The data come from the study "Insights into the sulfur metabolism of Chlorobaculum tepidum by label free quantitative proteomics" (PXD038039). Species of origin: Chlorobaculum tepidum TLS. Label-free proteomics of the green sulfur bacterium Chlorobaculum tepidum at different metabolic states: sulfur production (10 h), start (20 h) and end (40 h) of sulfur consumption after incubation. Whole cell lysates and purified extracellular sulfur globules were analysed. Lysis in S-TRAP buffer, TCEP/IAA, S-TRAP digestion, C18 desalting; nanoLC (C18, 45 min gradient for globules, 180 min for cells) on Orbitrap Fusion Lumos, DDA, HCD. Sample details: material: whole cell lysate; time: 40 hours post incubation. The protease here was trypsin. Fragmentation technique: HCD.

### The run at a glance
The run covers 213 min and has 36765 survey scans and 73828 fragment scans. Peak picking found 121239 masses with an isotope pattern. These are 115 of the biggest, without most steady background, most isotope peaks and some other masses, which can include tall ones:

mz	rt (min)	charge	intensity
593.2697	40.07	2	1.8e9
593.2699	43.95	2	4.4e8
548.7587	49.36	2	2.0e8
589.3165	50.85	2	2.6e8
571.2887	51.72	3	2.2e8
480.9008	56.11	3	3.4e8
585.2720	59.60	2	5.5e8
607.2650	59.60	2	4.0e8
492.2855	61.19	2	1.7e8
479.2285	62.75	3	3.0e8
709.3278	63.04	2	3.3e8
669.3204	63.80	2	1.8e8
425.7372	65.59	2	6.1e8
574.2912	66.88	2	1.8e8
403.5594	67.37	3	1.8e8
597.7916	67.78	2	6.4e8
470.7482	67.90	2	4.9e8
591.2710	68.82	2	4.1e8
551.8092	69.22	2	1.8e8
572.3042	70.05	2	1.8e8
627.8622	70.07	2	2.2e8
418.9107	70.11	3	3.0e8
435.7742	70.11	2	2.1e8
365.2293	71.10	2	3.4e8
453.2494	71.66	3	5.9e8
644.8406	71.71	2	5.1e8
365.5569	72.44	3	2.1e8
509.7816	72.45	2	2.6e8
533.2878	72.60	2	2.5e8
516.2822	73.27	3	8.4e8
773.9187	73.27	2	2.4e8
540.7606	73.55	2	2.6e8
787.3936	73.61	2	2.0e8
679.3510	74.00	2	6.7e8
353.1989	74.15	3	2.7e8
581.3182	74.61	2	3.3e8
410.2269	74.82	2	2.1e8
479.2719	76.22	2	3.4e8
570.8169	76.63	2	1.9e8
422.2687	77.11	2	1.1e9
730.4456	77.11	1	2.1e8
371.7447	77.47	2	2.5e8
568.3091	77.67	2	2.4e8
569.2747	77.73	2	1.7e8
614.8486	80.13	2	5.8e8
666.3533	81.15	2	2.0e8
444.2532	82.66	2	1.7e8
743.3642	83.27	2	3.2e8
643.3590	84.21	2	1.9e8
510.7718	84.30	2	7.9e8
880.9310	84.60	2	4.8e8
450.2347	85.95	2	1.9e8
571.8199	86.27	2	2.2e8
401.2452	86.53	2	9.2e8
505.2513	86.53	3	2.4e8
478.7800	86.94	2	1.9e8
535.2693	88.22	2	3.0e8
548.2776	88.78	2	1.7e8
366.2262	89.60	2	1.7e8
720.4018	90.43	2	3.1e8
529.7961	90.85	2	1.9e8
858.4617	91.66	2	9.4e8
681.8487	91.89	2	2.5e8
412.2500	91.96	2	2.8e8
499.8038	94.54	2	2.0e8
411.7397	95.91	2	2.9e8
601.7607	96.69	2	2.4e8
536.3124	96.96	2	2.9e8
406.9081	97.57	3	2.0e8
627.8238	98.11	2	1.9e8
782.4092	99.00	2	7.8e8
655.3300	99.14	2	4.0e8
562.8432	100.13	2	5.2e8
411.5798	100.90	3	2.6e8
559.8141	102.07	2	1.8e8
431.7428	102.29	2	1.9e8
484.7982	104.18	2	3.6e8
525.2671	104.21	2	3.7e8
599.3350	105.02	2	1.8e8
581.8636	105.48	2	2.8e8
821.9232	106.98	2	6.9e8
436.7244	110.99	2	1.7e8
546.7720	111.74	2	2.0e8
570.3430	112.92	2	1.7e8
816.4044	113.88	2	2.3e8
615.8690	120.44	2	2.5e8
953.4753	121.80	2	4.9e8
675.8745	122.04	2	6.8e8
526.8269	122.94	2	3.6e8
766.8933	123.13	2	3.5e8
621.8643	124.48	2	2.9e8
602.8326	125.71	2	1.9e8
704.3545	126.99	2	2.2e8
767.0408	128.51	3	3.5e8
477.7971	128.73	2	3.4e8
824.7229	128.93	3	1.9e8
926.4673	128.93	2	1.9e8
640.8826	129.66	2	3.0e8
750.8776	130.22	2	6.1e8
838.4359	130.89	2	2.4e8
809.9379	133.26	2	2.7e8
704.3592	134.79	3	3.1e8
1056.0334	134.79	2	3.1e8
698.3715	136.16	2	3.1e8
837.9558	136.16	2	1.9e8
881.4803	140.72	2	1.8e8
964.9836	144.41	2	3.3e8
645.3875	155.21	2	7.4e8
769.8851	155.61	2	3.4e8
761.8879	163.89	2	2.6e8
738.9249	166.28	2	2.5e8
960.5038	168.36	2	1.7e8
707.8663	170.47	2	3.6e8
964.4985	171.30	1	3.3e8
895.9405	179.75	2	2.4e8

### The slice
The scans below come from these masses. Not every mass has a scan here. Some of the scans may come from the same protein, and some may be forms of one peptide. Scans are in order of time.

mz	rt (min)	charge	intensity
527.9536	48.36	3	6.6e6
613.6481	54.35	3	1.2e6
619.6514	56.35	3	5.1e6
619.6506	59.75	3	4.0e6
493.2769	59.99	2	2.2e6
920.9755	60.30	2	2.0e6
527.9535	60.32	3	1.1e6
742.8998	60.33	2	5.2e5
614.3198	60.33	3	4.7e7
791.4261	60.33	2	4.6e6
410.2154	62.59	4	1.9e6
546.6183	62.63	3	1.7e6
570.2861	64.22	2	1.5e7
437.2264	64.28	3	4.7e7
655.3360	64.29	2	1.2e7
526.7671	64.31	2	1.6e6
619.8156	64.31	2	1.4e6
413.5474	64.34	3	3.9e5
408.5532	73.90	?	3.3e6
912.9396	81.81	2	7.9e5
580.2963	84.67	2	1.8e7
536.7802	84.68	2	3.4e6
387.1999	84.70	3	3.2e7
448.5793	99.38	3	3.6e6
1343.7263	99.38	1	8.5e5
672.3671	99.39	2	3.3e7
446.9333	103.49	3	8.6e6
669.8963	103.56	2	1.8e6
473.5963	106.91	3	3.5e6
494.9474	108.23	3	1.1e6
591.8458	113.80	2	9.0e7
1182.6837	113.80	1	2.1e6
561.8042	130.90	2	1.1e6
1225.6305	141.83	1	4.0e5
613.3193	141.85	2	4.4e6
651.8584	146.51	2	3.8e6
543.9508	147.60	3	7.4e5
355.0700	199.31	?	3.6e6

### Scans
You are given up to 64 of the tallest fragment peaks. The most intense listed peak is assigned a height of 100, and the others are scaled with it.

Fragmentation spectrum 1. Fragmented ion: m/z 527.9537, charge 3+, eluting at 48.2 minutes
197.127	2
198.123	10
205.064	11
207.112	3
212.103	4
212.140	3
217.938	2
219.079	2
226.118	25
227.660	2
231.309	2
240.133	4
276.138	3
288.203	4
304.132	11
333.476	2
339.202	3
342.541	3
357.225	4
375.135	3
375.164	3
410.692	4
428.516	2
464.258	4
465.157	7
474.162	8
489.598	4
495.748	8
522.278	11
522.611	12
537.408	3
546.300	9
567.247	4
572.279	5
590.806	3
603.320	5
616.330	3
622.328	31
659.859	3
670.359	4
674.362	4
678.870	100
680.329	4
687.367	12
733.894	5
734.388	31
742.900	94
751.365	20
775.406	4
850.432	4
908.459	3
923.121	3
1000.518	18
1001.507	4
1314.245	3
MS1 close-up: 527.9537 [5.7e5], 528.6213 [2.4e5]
Assignments: a(2) (198.12), b(2) (226.12), b(3) (339.20), LSR internal (357.23), precursor-NH3³⁺ (522.28), precursor-NH3³⁺ isotope (522.61), b(11)²⁺ (590.81), y(5) (603.32), y(11)²⁺ (622.33), y(12)-NH3²⁺ (670.36), y(6) (674.36), y(12)²⁺ (678.87), y(13)-H2O²⁺ (733.89), y(13)-NH3²⁺ (734.39), y(13)²⁺ (742.90), y(7) (775.41), y(9) (1000.52)
First choice: PQLSRPQTASNQVR
Confidence: confident, 99%
Source protein: P840 reaction center 17 kDa protein (pscD, Q8KEP5)

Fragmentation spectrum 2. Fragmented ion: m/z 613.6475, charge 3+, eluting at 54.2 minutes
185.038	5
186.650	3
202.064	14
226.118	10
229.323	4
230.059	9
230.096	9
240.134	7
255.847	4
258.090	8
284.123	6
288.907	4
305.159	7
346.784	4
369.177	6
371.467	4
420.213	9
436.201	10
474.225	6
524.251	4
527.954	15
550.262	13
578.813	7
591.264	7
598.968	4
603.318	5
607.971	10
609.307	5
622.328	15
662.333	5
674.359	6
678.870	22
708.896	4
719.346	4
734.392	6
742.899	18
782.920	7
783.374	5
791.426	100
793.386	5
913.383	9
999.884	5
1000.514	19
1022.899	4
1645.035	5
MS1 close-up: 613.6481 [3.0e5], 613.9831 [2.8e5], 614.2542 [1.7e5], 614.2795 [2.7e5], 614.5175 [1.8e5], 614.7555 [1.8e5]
Assignments: no ion series assigned
First choice: not identified

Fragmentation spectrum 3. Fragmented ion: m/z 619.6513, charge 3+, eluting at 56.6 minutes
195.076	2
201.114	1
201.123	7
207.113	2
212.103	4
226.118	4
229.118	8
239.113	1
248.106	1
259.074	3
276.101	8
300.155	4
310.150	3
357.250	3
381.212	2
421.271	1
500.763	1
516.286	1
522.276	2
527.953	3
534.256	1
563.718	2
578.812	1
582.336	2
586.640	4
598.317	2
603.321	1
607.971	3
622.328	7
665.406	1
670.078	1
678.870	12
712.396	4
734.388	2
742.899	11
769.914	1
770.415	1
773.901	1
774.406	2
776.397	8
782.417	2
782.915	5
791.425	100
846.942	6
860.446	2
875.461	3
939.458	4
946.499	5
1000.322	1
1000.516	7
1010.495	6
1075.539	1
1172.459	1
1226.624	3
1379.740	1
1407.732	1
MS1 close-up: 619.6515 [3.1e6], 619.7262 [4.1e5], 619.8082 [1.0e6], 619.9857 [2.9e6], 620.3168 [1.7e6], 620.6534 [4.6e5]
Against scan 1, the neutral mass is about 275.09 Da heavier. The peaks in common include that scan's y(5), y(9), y(11)²⁺, y(12)²⁺ and y(13)²⁺.
Assignments: LS internal (201.12), b(2)-CH4SO (212.10), QP internal (226.12), a(2) (248.11), b(2)-NH3 (259.07), b(2) (276.10), y(9)²⁺ (500.76), y(4) (516.29), y(14)³⁺ (527.95), y(10)²⁺ (578.81), PQLSR internal (582.34), precursor-CH4SO³⁺ (598.32), y(5) (603.32), y(11)²⁺ (622.33), y(12)²⁺ (678.87), y(13)-NH3²⁺ (734.39), y(13)²⁺ (742.90), y(14)-H2O²⁺ (782.42), y(14)-NH3²⁺ (782.92), y(14)²⁺ (791.43), y(15)-NH3²⁺ (846.94), y(9) (1000.52), y(11)-NH3 (1226.62)
First choice: M(+15.99)QPQLSRPQTASNQVR
Confidence: confident, 99%
Source protein: P840 reaction center 17 kDa protein (pscD, Q8KEP5)

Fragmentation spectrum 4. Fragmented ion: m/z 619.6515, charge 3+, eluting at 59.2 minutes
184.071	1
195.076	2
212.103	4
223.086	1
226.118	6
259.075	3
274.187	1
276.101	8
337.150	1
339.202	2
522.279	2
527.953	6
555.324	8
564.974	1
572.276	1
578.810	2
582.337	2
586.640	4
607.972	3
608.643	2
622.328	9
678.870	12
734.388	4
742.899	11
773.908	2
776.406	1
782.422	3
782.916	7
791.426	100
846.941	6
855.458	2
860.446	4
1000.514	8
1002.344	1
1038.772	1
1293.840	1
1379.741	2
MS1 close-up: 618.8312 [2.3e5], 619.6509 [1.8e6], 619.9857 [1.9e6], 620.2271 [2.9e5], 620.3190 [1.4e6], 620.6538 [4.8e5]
The same precursor as scan 3, but 3 min later. Shared peaks include scan 3's b(2), y(9), y(10)²⁺, y(11)²⁺, y(12)²⁺, y(13)²⁺, y(14)²⁺ and y(14)³⁺.
Assignments: b(2)-CH4SO (212.10), QP internal (226.12), b(2)-NH3 (259.08), y(2) (274.19), b(2) (276.10), PQL internal (339.20), y(14)³⁺ (527.95), y(10)²⁺ (578.81), PQLSR internal (582.34), y(11)²⁺ (622.33), y(12)²⁺ (678.87), y(13)-NH3²⁺ (734.39), y(13)²⁺ (742.90), y(14)-H2O²⁺ (782.42), y(14)-NH3²⁺ (782.92), y(14)²⁺ (791.43), y(15)-NH3²⁺ (846.94), y(15)²⁺ (855.46), y(9) (1000.51)
First choice: M(+15.99)QPQLSRPQTASNQVR
Confidence: confident, 99%
Source protein: P840 reaction center 17 kDa protein (pscD, Q8KEP5)

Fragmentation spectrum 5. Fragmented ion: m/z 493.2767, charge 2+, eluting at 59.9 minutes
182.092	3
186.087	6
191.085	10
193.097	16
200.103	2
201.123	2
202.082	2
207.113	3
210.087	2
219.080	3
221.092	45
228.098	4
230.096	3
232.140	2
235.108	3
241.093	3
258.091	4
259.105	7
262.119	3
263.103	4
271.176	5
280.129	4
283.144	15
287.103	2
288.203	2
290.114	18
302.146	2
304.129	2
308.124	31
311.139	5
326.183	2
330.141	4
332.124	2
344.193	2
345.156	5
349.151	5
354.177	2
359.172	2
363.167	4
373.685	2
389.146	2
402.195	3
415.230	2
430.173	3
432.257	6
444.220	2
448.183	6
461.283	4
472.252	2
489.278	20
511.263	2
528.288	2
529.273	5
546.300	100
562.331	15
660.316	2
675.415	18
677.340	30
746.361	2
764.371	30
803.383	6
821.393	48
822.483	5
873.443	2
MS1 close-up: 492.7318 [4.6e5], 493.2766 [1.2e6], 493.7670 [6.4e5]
Assignments: a(2) (283.14), b(2) (311.14), y(4) (461.28), y(5) (562.33), y(6) (675.42), y(7) (822.48)
First choice: YFITSAKR
Confidence: fairly confident, 90%
Source protein: P840 reaction center 17 kDa protein (pscD, Q8KEP5)

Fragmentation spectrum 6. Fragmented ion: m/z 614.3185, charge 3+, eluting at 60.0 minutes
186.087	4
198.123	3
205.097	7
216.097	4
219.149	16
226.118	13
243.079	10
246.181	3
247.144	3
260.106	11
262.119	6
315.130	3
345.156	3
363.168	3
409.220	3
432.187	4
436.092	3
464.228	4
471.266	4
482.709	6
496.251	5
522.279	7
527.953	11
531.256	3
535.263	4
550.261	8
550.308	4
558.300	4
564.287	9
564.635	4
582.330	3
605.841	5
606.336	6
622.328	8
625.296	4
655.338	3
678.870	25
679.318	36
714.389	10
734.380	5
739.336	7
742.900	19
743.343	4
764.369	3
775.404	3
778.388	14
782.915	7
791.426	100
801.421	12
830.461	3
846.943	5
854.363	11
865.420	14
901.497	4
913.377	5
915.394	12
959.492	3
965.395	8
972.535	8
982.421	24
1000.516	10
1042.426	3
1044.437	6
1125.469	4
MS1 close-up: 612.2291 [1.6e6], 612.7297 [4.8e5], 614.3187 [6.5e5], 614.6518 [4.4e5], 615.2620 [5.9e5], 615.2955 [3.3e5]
Against scan 3, this peptide measures about 16.00 Da lighter. The peaks in common include that scan's y(9), y(11)²⁺, y(12)²⁺, y(13)²⁺, y(14)²⁺ and y(14)³⁺. Moved by the same mass: scan 3's b(2) to 260.11.
Assignments: b(2)-NH3 (243.08), b(2) (260.11), y(14)³⁺ (527.95), y(11)²⁺ (622.33), y(12)²⁺ (678.87), y(13)-NH3²⁺ (734.38), y(13)²⁺ (742.90), y(7) (775.40), y(14)-NH3²⁺ (782.92), y(14)²⁺ (791.43), y(15)-NH3²⁺ (846.94), y(9) (1000.52)
First choice: MQPQLSRPQTASNQVR
Confidence: fairly confident, 90%
Source protein: P840 reaction center 17 kDa protein (pscD, Q8KEP5)
Further peaks fit a co-eluting peptide: FGGTSVGSAAAM(+15.99)R [z=2] - b(2) (205.10), b(3) (262.12), b(4) (363.17), y(4) (464.23), y(5) (535.26), y(7) (679.32), y(8) (778.39), y(9) (865.42)

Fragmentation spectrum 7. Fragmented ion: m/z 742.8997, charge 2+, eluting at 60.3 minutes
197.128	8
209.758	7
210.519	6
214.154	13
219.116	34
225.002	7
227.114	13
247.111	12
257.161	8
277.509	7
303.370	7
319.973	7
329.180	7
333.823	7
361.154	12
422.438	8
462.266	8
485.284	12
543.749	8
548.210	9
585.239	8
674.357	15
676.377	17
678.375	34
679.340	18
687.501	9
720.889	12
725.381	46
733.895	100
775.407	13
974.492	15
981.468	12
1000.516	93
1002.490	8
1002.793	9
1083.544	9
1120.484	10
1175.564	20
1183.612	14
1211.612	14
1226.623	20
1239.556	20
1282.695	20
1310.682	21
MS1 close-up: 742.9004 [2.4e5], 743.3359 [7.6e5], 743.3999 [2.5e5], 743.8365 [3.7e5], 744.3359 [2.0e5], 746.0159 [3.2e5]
Relative to scan 1, the neutral mass is about 97.05 Da lighter. Shared peaks include that scan's y(6), y(7) and y(9).
Assignments: a(2) (214.15), y(2)-NH3 (257.16), b(3) (329.18), b(4) (485.28), y(6) (674.36), precursor-H2O²⁺ (733.90), y(7) (775.41), y(9) (1000.52), b(10) (1083.54), a(11) (1183.61), b(11) (1211.61), y(11)-NH3 (1226.62), b(12) (1310.68)
First choice: QLSRPQTASNQVR
Confidence: confident, 99%
Source protein: P840 reaction center 17 kDa protein (pscD, Q8KEP5)

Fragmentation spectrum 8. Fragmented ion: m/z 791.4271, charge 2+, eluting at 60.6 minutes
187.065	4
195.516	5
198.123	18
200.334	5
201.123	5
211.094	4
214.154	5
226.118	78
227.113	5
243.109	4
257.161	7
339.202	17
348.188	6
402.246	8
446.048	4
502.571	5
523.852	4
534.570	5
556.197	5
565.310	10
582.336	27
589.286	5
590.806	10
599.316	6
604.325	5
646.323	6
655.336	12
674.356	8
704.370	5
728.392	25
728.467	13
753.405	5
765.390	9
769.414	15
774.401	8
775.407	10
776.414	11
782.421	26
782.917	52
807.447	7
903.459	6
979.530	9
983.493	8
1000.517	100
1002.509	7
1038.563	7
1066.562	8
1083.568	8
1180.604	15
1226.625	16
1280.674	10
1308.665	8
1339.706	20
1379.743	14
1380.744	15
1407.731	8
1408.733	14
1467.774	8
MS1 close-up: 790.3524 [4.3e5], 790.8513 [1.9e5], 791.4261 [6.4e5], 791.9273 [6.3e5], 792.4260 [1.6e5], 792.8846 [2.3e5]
Same neutral mass as scan 1, in a different charge state, but 12 min later. The peaks in common include scan 1's b(2), b(3), b(11)²⁺, y(6), y(7) and y(9).
Assignments: a(2) (198.12), LS internal (201.12), b(2) (226.12), NQ internal (243.11), y(2)-NH3 (257.16), b(3) (339.20), y(3) (402.25), b(5)-NH3 (565.31), b(5) (582.34), b(11)²⁺ (590.81), b(12)-NH3²⁺ (646.32), y(6) (674.36), b(13)²⁺ (704.37), y(7) (775.41), precursor-H2O²⁺ (782.42), precursor-NH3²⁺ (782.92), b(7) (807.45), y(8) (903.46), b(9) (979.53), y(9)-NH3 (983.49), y(9) (1000.52), a(10) (1038.56), b(10) (1066.56), b(11) (1180.60), y(11)-NH3 (1226.63), a(12) (1280.67), b(12) (1308.67), y(12)-NH3 (1339.71), a(13) (1379.74), a(13) isotope (1380.74), b(13) (1407.73), y(13)-NH3 (1467.77)
First choice: PQLSRPQTASNQVR
Confidence: confident, 99%
Source protein: P840 reaction center 17 kDa protein (pscD, Q8KEP5)

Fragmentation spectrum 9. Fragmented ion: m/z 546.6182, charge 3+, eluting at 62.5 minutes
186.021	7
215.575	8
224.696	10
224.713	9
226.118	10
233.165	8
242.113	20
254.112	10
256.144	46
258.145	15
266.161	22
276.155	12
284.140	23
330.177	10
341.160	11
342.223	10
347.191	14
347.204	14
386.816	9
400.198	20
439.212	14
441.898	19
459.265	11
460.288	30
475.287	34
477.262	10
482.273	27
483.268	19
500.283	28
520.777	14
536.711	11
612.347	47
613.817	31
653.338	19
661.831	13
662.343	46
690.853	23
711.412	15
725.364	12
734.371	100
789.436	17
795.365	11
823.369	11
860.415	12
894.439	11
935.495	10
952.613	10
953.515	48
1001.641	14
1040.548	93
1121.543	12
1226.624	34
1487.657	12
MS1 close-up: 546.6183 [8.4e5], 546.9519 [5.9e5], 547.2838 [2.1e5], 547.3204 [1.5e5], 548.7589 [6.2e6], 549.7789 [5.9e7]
Assignments: SGP internal (242.11), PW-CO internal (256.14), b(3) (258.15), HK internal (266.16), y(2) (276.16), PW internal (284.14), GPW internal (341.16), y(3) (347.19), y(6)-H2O²⁺ (347.20), y(4) (475.29), y(9)²⁺ (477.26), y(10)²⁺ (520.78), y(5) (612.35), y(11)²⁺ (613.82), y(12)-H2O²⁺ (653.34), y(12)²⁺ (662.34), y(13)²⁺ (690.85), y(6) (711.41), y(14)-H2O²⁺ (725.36), y(14)²⁺ (734.37), y(9) (953.52), y(10) (1040.55), y(11) (1226.62)
First choice: AVSGPWSGNAVHKAEK
Confidence: confident, 99%
Source protein: P840 reaction center 17 kDa protein (pscD, Q8KEP5)

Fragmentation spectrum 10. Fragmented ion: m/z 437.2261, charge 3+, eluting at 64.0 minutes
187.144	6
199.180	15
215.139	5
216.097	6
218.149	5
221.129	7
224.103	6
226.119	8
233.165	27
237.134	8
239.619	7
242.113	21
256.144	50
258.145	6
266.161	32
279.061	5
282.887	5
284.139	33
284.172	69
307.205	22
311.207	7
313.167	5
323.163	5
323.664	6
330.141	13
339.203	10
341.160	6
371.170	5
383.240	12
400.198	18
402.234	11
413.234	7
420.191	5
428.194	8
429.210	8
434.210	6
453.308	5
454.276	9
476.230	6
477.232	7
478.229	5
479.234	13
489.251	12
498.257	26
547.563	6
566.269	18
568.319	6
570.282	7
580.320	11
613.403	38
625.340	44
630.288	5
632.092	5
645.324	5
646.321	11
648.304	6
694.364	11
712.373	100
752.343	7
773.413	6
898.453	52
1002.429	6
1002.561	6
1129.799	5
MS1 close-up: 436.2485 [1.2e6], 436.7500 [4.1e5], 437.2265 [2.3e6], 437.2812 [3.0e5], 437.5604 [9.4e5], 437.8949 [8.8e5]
Against scan 9, the neutral mass is about 328.18 Da lighter. Recurring here: scan 9's b(3). Shifted by that mass: that scan's y(5) to 284.17 (y(2) here), y(6) to 383.24 (y(3) here), y(9) to 625.34 (y(6) here), y(10) to 712.37 (y(7) here), y(11) to 898.45 (y(8) here).
Assignments: SGP-H2O internal (224.10), SGP internal (242.11), b(3) (258.15), y(2)-H2O (266.16), y(2) (284.17), SGNA internal (330.14), GPW internal (341.16), PWS internal (371.17), y(3) (383.24), SGPW internal (428.19), y(4) (454.28), y(9)-H2O²⁺ (489.25), y(9)²⁺ (498.26), y(5) (568.32), y(11)²⁺ (570.28), y(6) (625.34), y(7)-H2O (694.36), y(7) (712.37), y(8) (898.45)
First choice: AVSGPWSGNAVHK
Confidence: confident, 99%
Source protein: P840 reaction center 17 kDa protein (pscD, Q8KEP5)

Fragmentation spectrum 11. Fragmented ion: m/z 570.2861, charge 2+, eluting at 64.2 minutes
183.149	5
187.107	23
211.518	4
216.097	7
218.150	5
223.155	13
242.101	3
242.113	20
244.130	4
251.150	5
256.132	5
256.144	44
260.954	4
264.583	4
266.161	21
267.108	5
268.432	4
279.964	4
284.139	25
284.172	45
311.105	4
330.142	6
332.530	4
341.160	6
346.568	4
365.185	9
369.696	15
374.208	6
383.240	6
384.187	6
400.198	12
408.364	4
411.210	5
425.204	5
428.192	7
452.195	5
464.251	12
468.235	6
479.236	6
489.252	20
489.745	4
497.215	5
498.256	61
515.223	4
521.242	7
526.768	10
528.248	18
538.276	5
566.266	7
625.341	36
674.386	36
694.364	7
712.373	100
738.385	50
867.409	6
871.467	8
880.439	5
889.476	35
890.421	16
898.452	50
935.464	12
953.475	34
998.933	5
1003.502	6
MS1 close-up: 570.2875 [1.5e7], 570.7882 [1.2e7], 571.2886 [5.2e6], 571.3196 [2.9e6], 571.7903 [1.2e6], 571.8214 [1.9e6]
Compared with scan 10, the neutral mass is about 170.10 Da lighter. Shared peaks include scan 10's y(2), y(3), y(6), y(7), y(8) and y(9)²⁺.
Assignments: b(3) (242.11), PW-CO internal (256.14), y(2)-H2O (266.16), PW internal (284.14), y(2) (284.17), SGNA internal (330.14), GPW internal (341.16), y(3) (383.24), a(4) (400.20), b(4) (428.19), y(9)-H2O²⁺ (489.25), y(9)-NH3²⁺ (489.75), b(5)-H2O (497.22), y(9)²⁺ (498.26), b(5) (515.22), y(10)²⁺ (526.77), y(6) (625.34), y(7)-H2O (694.36), y(7) (712.37), y(8)-H2O (880.44), y(8) (898.45)
First choice: SGPWSGNAVHK
Confidence: fairly confident, 90%
Source protein: P840 reaction center 17 kDa protein (pscD, Q8KEP5)

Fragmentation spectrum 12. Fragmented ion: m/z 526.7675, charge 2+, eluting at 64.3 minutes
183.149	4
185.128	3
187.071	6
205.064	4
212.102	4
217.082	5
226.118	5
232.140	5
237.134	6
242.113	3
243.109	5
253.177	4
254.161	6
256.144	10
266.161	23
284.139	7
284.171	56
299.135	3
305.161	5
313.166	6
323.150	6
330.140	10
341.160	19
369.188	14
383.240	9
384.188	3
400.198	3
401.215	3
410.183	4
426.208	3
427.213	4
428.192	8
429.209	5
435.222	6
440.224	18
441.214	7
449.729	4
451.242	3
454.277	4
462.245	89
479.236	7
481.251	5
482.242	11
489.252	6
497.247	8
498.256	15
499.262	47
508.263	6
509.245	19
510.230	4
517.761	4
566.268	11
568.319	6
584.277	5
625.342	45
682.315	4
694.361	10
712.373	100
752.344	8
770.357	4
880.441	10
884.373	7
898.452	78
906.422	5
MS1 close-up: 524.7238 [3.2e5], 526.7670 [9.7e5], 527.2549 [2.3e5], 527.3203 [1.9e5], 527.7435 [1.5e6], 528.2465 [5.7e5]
Against scan 11, the neutral mass is about 87.04 Da lighter. The peaks in common include scan 11's y(2), y(3), y(6), y(7), y(8) and y(9)²⁺. Shifted by that mass: that scan's b(4) to 341.16 (b(3) here), b(5) to 428.19 (b(4) here).
Assignments: VH internal (237.13), GNA internal (243.11), PW-CO internal (256.14), y(2)-H2O (266.16), PW internal (284.14), y(2) (284.17), a(3) (313.17), b(3)-H2O (323.15), SGNA internal (330.14), b(3) (341.16), y(3) (383.24), a(4) (400.20), b(4)-H2O (410.18), b(4) (428.19), y(8)-NH3²⁺ (441.21), y(8)²⁺ (449.73), y(4) (454.28), y(9)-H2O²⁺ (489.25), y(9)²⁺ (498.26), precursor-H2O²⁺ (517.76), y(5) (568.32), y(6) (625.34), y(7)-H2O (694.36), y(7) (712.37), y(8)-H2O (880.44), y(8) (898.45), b(9) (906.42)
First choice: GPWSGNAVHK
Confidence: confident, 99%
Source protein: P840 reaction center 17 kDa protein (pscD, Q8KEP5)

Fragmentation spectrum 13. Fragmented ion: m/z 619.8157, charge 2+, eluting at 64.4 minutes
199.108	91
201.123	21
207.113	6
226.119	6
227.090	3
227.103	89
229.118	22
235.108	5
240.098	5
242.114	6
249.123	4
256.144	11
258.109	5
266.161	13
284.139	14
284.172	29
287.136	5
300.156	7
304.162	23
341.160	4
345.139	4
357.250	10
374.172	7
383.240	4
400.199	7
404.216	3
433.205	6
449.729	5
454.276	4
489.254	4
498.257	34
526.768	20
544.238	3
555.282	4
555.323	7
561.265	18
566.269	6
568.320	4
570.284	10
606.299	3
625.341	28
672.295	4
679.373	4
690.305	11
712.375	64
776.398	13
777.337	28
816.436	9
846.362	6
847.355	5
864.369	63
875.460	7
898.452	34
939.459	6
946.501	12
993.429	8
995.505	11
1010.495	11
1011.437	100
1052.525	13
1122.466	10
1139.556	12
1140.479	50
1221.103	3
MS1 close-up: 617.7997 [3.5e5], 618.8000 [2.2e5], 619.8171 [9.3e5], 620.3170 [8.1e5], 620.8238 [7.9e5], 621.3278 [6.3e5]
Relative to scan 10, this peptide measures about 71.04 Da lighter. The two peak together, so the shorter may have broken off the longer in the ion source. Recurring here: that scan's y(3), y(4), y(5), y(6), y(7), y(8), y(9)²⁺ and y(11)²⁺.
Assignments: b(3)-H2O (226.12), SGP internal (242.11), y(2)-H2O (266.16), y(2) (284.17), GPW internal (341.16), y(3) (383.24), y(8)²⁺ (449.73), y(4) (454.28), y(9)-H2O²⁺ (489.25), y(9)²⁺ (498.26), y(10)²⁺ (526.77), y(5) (568.32), y(11)²⁺ (570.28), y(6) (625.34), y(7) (712.38), y(8) (898.45), y(9) (995.51), y(10) (1052.53), y(11) (1139.56)
First choice: VSGPWSGNAVHK
Confidence: confident, 99%
Source protein: P840 reaction center 17 kDa protein (pscD, Q8KEP5)

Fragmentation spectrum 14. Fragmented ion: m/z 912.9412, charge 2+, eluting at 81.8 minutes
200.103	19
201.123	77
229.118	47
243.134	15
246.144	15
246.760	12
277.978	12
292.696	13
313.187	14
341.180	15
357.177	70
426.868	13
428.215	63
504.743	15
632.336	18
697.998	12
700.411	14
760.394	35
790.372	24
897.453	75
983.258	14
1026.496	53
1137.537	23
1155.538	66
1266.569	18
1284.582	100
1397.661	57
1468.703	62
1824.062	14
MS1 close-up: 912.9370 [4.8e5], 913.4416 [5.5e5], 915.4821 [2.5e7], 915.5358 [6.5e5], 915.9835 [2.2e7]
Assignments: QA internal (200.10), a(2) (201.12), b(2) (229.12), LE internal (243.13), LQA internal (313.19), b(3) (357.18), b(4) (428.22), y(8)-H2O²⁺ (504.74), y(5) (632.34), y(6) (760.39), y(13)-NH3²⁺ (790.37), y(7) (897.45), y(8) (1026.50), y(9)-H2O (1137.54), y(9) (1155.54), y(10)-H2O (1266.57), y(10) (1284.58), y(11) (1397.66), y(12) (1468.70)
First choice: DLQALEEEHQQSIER
Confidence: confident, 99%
Source protein: Transcriptional regulator (CT1569, Q8KC57)

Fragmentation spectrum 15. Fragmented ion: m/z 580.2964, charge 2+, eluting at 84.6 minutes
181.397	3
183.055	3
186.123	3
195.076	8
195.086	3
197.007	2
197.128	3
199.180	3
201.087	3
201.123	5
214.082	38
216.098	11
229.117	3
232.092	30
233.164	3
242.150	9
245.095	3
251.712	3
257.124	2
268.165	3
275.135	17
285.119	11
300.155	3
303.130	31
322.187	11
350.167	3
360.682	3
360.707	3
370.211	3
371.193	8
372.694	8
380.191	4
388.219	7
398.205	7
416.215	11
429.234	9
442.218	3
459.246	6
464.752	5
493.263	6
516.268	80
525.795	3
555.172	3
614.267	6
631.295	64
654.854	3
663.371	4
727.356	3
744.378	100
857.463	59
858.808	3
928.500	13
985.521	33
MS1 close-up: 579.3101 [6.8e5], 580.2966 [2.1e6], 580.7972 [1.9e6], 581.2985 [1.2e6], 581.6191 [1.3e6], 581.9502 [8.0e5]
Assignments: GH internal (195.09), LD-CO internal (201.12), b(3)-H2O (214.08), SGA internal (216.10), LD internal (229.12), b(3) (232.09), GAL internal (242.15), a(4) (275.14), b(4)-H2O (285.12), b(4) (303.13), y(2) (322.19), y(6)²⁺ (372.69), a(5) (388.22), b(5)-H2O (398.21), b(5) (416.22), y(7)²⁺ (429.23), y(3)-NH3 (442.22), y(3) (459.25), y(8)²⁺ (464.75), y(9)²⁺ (493.26), y(4) (516.27), y(5)-NH3 (614.27), y(5) (631.30), y(6)-NH3 (727.36), y(6) (744.38), y(7) (857.46), y(8) (928.50), y(9) (985.52)
First choice: SSGALLDGHFR
Confidence: confident, 99%
Source protein: Orotate phosphoribosyltransferase (pyrE, Q8KG85)

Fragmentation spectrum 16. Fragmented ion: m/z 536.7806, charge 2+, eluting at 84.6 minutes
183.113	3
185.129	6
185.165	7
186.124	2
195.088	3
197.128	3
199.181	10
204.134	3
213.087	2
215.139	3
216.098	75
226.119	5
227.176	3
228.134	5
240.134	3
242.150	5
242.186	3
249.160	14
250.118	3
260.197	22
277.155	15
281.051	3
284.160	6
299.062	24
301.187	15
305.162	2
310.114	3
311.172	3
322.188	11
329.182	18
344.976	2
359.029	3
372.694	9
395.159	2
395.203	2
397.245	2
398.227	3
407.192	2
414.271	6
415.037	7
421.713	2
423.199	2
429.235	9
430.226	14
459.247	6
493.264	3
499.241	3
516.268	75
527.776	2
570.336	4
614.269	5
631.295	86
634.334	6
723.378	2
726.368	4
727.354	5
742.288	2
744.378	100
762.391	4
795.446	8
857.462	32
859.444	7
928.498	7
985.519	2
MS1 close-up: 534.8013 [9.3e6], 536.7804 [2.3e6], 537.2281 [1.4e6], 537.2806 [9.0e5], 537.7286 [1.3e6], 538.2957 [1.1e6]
Compared with scan 15, the neutral mass is about 87.03 Da lighter. The two peak together, so the shorter may have broken off the longer in the ion source. The peaks in common include scan 15's y(5), y(6), y(6)²⁺, y(7), y(7)²⁺, y(8), y(9) and y(9)²⁺. Shifted by that mass: scan 15's b(4) to 216.10 (b(3) here), b(5) to 329.18 (b(4) here).
Assignments: AL internal (185.13), GH internal (195.09), LL-CO internal (199.18), b(3) (216.10), LL internal (227.18), GAL internal (242.15), a(4) (301.19), y(2)-NH3 (305.16), DGH internal (310.11), b(4)-H2O (311.17), y(2) (322.19), b(4) (329.18), y(6)²⁺ (372.69), LDGH internal (423.20), y(7)²⁺ (429.24), y(3) (459.25), y(9)²⁺ (493.26), y(4)-NH3 (499.24), y(4) (516.27), precursor-H2O²⁺ (527.78), y(5)-NH3 (614.27), y(5) (631.30), y(6)-H2O (726.37), y(6)-NH3 (727.35), y(6) (744.38), y(7) (857.46), y(8) (928.50), y(9) (985.52)
First choice: SGALLDGHFR
Confidence: confident, 99%
Source protein: Orotate phosphoribosyltransferase (pyrE, Q8KG85)

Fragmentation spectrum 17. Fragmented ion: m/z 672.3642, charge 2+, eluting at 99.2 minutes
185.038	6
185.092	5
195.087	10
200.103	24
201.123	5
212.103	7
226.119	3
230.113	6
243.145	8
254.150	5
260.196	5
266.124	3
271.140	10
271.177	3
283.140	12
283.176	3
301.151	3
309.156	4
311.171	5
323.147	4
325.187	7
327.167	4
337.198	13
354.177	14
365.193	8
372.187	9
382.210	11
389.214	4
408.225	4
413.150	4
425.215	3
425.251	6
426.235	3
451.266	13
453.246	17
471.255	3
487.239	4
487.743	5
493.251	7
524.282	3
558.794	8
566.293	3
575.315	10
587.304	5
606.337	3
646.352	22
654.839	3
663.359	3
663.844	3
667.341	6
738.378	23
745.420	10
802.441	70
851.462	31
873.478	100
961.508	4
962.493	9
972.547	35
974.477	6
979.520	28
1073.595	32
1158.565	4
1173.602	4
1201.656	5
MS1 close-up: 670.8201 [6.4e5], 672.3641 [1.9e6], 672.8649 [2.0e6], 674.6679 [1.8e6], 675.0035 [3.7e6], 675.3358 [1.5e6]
Assignments: b(3) (200.10), TV internal (201.12), GAT-H2O internal (212.10), GAT internal (230.11), a(4) (243.15), b(4) (271.14), AGAT internal (301.15), b(5)-H2O (354.18), b(5) (372.19), y(3) (389.21), b(6)-H2O (453.25), b(6) (471.26), b(7)-H2O (524.28), y(5) (575.32), y(6) (646.35), precursor-H2O²⁺ (663.36), y(7) (745.42), y(8) (802.44), y(9) (873.48), y(10) (972.55), y(11) (1073.60), y(13) (1201.66)
First choice: AAGATVAGVASVVDR
Confidence: confident, 99%
Source protein: Orotate phosphoribosyltransferase (pyrE, Q8KG85)

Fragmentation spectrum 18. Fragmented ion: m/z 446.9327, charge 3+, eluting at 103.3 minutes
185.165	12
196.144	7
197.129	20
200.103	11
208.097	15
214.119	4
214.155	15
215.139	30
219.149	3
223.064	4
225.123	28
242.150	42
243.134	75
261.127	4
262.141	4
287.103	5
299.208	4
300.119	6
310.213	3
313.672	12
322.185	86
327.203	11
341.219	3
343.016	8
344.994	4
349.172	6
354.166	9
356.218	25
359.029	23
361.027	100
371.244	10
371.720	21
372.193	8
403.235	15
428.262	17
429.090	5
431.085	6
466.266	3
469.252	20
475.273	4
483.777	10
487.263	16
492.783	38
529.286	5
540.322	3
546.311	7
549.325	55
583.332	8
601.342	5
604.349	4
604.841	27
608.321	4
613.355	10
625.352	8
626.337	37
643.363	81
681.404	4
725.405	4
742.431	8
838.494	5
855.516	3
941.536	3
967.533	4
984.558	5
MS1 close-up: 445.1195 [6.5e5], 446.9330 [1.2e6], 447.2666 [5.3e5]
Assignments: VP internal (197.13), a(2) (214.16), IE-CO internal (215.14), b(2)-NH3 (225.12), b(2) (242.15), IE internal (243.13), LVP internal (310.21), y(6)-NH3²⁺ (313.67), y(6)²⁺ (322.19), IEL internal (356.22), y(7)²⁺ (371.72), y(8)²⁺ (428.26), b(4)-H2O (466.27), PASGR internal (469.25), y(4) (475.27), y(9)-H2O²⁺ (483.78), y(9)²⁺ (492.78), y(5)-NH3 (529.29), y(10)-H2O²⁺ (540.32), y(5) (546.31), y(10)²⁺ (549.33), y(11)-H2O²⁺ (604.35), y(11)-NH3²⁺ (604.84), y(11)²⁺ (613.36), y(6)-H2O (625.35), y(6)-NH3 (626.34), y(6) (643.36), y(7)-NH3 (725.41), y(7) (742.43), y(8)-NH3 (838.49), y(8) (855.52), y(9)-NH3 (967.53), y(9) (984.56)
First choice: LQIELVPASGRR
Confidence: confident, 99%
Source protein: P840 reaction center 17 kDa protein (pscD, Q8KEP5)

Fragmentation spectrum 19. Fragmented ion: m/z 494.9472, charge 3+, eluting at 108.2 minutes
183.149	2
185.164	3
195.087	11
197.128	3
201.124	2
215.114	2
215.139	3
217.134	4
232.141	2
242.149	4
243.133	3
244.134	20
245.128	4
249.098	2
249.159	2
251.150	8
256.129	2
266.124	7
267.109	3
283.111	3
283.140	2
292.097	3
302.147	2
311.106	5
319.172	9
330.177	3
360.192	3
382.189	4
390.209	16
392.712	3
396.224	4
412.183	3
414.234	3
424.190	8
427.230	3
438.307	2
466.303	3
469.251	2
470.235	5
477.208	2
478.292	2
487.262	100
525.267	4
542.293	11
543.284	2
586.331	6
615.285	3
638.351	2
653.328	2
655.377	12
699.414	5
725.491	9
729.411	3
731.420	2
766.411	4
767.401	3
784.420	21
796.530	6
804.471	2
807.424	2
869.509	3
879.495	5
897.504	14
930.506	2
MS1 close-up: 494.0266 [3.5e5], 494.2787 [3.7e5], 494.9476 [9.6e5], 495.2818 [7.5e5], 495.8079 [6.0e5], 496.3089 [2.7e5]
Assignments: VP internal (197.13), y(2)-NH3 (215.11), IE-CO internal (215.14), y(2) (232.14), LQ internal (242.15), IE internal (243.13), y(5)²⁺ (244.13), PAS internal (256.13), b(3)-H2O (283.14), y(3)-NH3 (302.15), y(3) (319.17), y(4) (390.21), b(7)²⁺ (392.71), b(4)-H2O (396.22), b(4) (414.23), y(5)-H2O (469.25), y(5)-NH3 (470.24), y(5) (487.26), b(5)-NH3 (525.27), b(5) (542.29), y(6) (586.33), b(6)-NH3 (638.35), b(6) (655.38), y(7) (699.41), b(7)-H2O (766.41), b(7) (784.42), a(8) (869.51), b(8)-H2O (879.50), b(8) (897.50)
First choice: DGKLQIELVPASGR
Confidence: confident, 99%
Source protein: P840 reaction center 17 kDa protein (pscD, Q8KEP5)
Further peaks fit a co-eluting peptide: GHAPLLAALK [z=2] - b(2) (195.09), b(3) (266.12), y(7) (725.49), b(8) (731.42), y(8) (796.53)

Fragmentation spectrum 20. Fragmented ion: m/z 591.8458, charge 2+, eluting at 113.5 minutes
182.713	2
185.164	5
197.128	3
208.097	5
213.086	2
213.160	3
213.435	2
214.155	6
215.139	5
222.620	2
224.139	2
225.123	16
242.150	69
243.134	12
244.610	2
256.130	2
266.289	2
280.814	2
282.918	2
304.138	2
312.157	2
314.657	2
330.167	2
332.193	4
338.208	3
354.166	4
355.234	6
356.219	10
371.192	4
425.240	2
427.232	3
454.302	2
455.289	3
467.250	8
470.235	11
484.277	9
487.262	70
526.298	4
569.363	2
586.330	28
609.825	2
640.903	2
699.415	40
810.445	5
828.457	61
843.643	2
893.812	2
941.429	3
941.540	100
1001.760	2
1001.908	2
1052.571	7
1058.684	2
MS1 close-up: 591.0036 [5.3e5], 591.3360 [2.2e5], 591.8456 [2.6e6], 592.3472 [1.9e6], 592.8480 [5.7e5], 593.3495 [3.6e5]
Against scan 18, this peptide measures about 156.10 Da lighter. The peaks in common include that scan's b(2). Shifted by that mass: that scan's y(6) to 487.26 (y(5) here), y(7) to 586.33 (y(6) here), y(8) to 699.42 (y(7) here), y(9) to 828.46 (y(8) here).
Assignments: LV-CO internal (185.16), VP internal (197.13), LV internal (213.16), a(2) (214.16), IE-CO internal (215.14), b(2)-H2O (224.14), b(2)-NH3 (225.12), b(2) (242.15), IE internal (243.13), PAS internal (256.13), b(3)-NH3 (338.21), b(3) (355.23), IEL internal (356.22), QIE internal (371.19), IELV internal (455.29), b(4)-NH3 (467.25), y(5)-NH3 (470.24), b(4) (484.28), y(5) (487.26), y(10)-H2O²⁺ (526.30), y(6) (586.33), y(7) (699.42), y(8)-H2O (810.45), y(8) (828.46), y(9) (941.54), y(10)-NH3 (1052.57)
First choice: LQIELVPASGR
Confidence: confident, 99%
Source protein: P840 reaction center 17 kDa protein (pscD, Q8KEP5)

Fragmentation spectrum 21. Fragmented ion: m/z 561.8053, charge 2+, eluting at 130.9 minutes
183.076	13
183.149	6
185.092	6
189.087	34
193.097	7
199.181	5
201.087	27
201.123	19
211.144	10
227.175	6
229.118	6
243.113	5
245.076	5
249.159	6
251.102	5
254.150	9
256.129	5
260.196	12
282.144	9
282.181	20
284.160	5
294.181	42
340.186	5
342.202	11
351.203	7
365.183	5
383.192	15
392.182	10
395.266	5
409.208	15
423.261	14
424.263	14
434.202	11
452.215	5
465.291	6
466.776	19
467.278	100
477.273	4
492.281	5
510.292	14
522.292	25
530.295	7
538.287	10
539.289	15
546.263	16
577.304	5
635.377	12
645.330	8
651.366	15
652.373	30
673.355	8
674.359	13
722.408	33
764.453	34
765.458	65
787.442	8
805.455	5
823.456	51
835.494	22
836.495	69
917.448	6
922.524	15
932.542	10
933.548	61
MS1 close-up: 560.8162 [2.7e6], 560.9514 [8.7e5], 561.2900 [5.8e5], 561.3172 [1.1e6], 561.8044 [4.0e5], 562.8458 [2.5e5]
Assignments: b(2)-H2O (183.08), b(2) (201.09), b(3)-H2O (282.14), y(2) (294.18), ILD internal (342.20), b(4)-H2O (383.19), y(3)-NH3 (392.18), y(3) (409.21), y(4) (522.29), y(5) (635.38), y(6) (722.41), y(7) (823.46), y(8) (922.52)
First choice: EAVTSILDFK
Confidence: confident, 99%
Source protein: Transcriptional regulator (CT1569, Q8KC57)
Further peaks fit a co-eluting peptide: TSPALLDYLK [z=2] - b(2) (189.09), y(2) (260.20), y(3) (423.26), y(4) (538.29), y(6) (764.45), y(7) (835.49), y(8) (932.54)

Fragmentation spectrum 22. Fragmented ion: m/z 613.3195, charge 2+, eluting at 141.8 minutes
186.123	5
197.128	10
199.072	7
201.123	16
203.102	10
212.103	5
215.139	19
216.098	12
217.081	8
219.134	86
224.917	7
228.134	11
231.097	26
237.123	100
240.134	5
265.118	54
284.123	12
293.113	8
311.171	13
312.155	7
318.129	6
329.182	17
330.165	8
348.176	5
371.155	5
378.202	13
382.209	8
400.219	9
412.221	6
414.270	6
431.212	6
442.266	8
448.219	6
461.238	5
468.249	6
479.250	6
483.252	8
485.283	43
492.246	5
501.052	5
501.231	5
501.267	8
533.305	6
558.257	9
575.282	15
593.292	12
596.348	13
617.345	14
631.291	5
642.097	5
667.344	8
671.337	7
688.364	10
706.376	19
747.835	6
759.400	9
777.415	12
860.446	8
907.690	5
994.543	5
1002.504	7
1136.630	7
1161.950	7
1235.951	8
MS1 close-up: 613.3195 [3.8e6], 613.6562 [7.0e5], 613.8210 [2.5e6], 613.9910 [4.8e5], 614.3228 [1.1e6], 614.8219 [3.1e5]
Assignments: LT-H2O internal (197.13), ES-H2O internal (199.07), y(2)-H2O (201.12), TE-CO internal (203.10), LT internal (215.14), TN internal (216.10), ES internal (217.08), y(2) (219.13), NL internal (228.13), TE internal (231.10), a(2) (237.12), b(2) (265.12), LTN-H2O internal (311.17), TES internal (318.13), LTN internal (329.18), y(3)-H2O (330.17), y(3) (348.18), b(3) (378.20), TNLA internal (400.22), y(4)-H2O (431.21), LTNL internal (442.27), b(4)-H2O (461.24), b(4) (479.25), YLTN internal (492.25), b(5)-H2O (575.28), b(5) (593.29), b(6)-H2O (688.36), b(6) (706.38), b(7)-H2O (759.40), b(7) (777.42), b(8)-H2O (860.45)
First choice: TYLTNLATESL
Confidence: confident, 99%
Source protein: Transcriptional regulator (CT1569, Q8KC57)

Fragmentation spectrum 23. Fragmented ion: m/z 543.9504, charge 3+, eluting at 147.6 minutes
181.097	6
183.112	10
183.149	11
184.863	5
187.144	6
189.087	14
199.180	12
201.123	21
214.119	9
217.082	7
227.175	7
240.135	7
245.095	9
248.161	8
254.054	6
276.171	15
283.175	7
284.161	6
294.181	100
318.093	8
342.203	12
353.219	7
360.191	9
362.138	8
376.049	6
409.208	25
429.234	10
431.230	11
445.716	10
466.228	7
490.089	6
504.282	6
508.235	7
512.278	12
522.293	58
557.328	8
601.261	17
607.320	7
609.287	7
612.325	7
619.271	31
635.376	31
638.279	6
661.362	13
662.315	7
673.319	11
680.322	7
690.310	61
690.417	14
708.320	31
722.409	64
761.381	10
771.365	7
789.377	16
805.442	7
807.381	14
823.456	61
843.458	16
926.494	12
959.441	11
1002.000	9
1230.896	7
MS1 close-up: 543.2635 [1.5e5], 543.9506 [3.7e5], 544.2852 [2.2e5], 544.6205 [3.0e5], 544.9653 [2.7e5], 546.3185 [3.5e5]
Against scan 21, the neutral mass is about 507.23 Da heavier. The peaks in common include scan 21's y(2), y(3), y(4), y(5), y(6) and y(7). Shifted by that mass: scan 21's b(2) to 708.32 (b(6) here).
Assignments: VT-H2O internal (183.11), a(2) (189.09), IL-CO internal (199.18), VT internal (201.12), b(2) (217.08), IL internal (227.18), y(2)-H2O (276.17), y(2) (294.18), ILD internal (342.20), b(3)-H2O (362.14), y(3) (409.21), SILD internal (429.23), b(8)-H2O²⁺ (445.72), y(4)-H2O (504.28), b(4) (508.24), y(4) (522.29), b(5)-H2O (619.27), y(5) (635.38), a(6) (680.32), b(6)-H2O (690.31), b(6) (708.32), y(6) (722.41), b(7)-H2O (789.38), y(7)-H2O (805.44), b(7) (807.38), y(7) (823.46)
First choice: ESYKEAVTSILDFK
Confidence: confident, 99%
Source protein: Transcriptional regulator (CT1569, Q8KC57)

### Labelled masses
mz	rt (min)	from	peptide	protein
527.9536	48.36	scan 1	PQLSRPQTASNQVR	pscD
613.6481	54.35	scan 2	unknown	-
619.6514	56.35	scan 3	M(+15.99)QPQLSRPQTASNQVR	pscD
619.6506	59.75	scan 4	M(+15.99)QPQLSRPQTASNQVR	pscD
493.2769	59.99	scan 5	YFITSAKR	pscD
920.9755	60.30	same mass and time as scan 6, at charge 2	MQPQLSRPQTASNQVR	pscD
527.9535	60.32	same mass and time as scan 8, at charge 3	PQLSRPQTASNQVR	pscD
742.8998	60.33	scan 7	QLSRPQTASNQVR	pscD
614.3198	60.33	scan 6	MQPQLSRPQTASNQVR	pscD
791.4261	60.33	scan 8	PQLSRPQTASNQVR	pscD
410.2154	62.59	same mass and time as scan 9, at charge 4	AVSGPWSGNAVHKAEK	pscD
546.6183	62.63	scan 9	AVSGPWSGNAVHKAEK	pscD
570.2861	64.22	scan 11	SGPWSGNAVHK	pscD
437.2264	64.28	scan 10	AVSGPWSGNAVHK	pscD
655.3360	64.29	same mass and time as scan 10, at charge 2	AVSGPWSGNAVHK	pscD
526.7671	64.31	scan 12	GPWSGNAVHK	pscD
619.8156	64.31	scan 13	VSGPWSGNAVHK	pscD
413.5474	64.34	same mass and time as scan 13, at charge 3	VSGPWSGNAVHK	pscD
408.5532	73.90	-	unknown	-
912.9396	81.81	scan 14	DLQALEEEHQQSIER	Transcriptional regulator (Q8KC57)
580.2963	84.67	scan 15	SSGALLDGHFR	pyrE
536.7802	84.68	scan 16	SGALLDGHFR	pyrE
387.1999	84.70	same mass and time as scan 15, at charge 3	SSGALLDGHFR	pyrE
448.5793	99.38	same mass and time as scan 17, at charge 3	AAGATVAGVASVVDR	pyrE
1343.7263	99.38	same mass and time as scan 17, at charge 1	AAGATVAGVASVVDR	pyrE
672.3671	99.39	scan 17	AAGATVAGVASVVDR	pyrE
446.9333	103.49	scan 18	LQIELVPASGRR	pscD
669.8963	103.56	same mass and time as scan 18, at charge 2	LQIELVPASGRR	pscD
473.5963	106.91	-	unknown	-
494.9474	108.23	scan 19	DGKLQIELVPASGR	pscD
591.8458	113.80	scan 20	LQIELVPASGR	pscD
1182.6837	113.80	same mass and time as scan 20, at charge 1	LQIELVPASGR	pscD
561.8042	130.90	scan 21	EAVTSILDFK	Transcriptional regulator (Q8KC57)
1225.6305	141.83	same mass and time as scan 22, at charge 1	TYLTNLATESL	Transcriptional regulator (Q8KC57)
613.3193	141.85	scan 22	TYLTNLATESL	Transcriptional regulator (Q8KC57)
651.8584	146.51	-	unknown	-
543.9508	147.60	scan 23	ESYKEAVTSILDFK	Transcriptional regulator (Q8KC57)
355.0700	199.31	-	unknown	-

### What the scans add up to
- Scans 1, 3, 4, 5, 6, 7, 8, 9, 10, 11, 12, 13, 18, 19 and 20: 12 peptides of P840 reaction center 17 kDa protein (pscD, Q8KEP5). These scans cover residues 1-16, 18-41 and 44-58 of its 143 residues.
- Scans 14, 21, 22 and 23: 4 peptides of Transcriptional regulator (CT1569, Q8KC57). These scans cover residues 136-149, 209-223 and 396-406 of its 406 residues.
- Scans 15, 16 and 17: 3 peptides of Orotate phosphoribosyltransferase (pyrE, Q8KG85). These scans cover residues 4-14 and 124-138 of its 185 residues.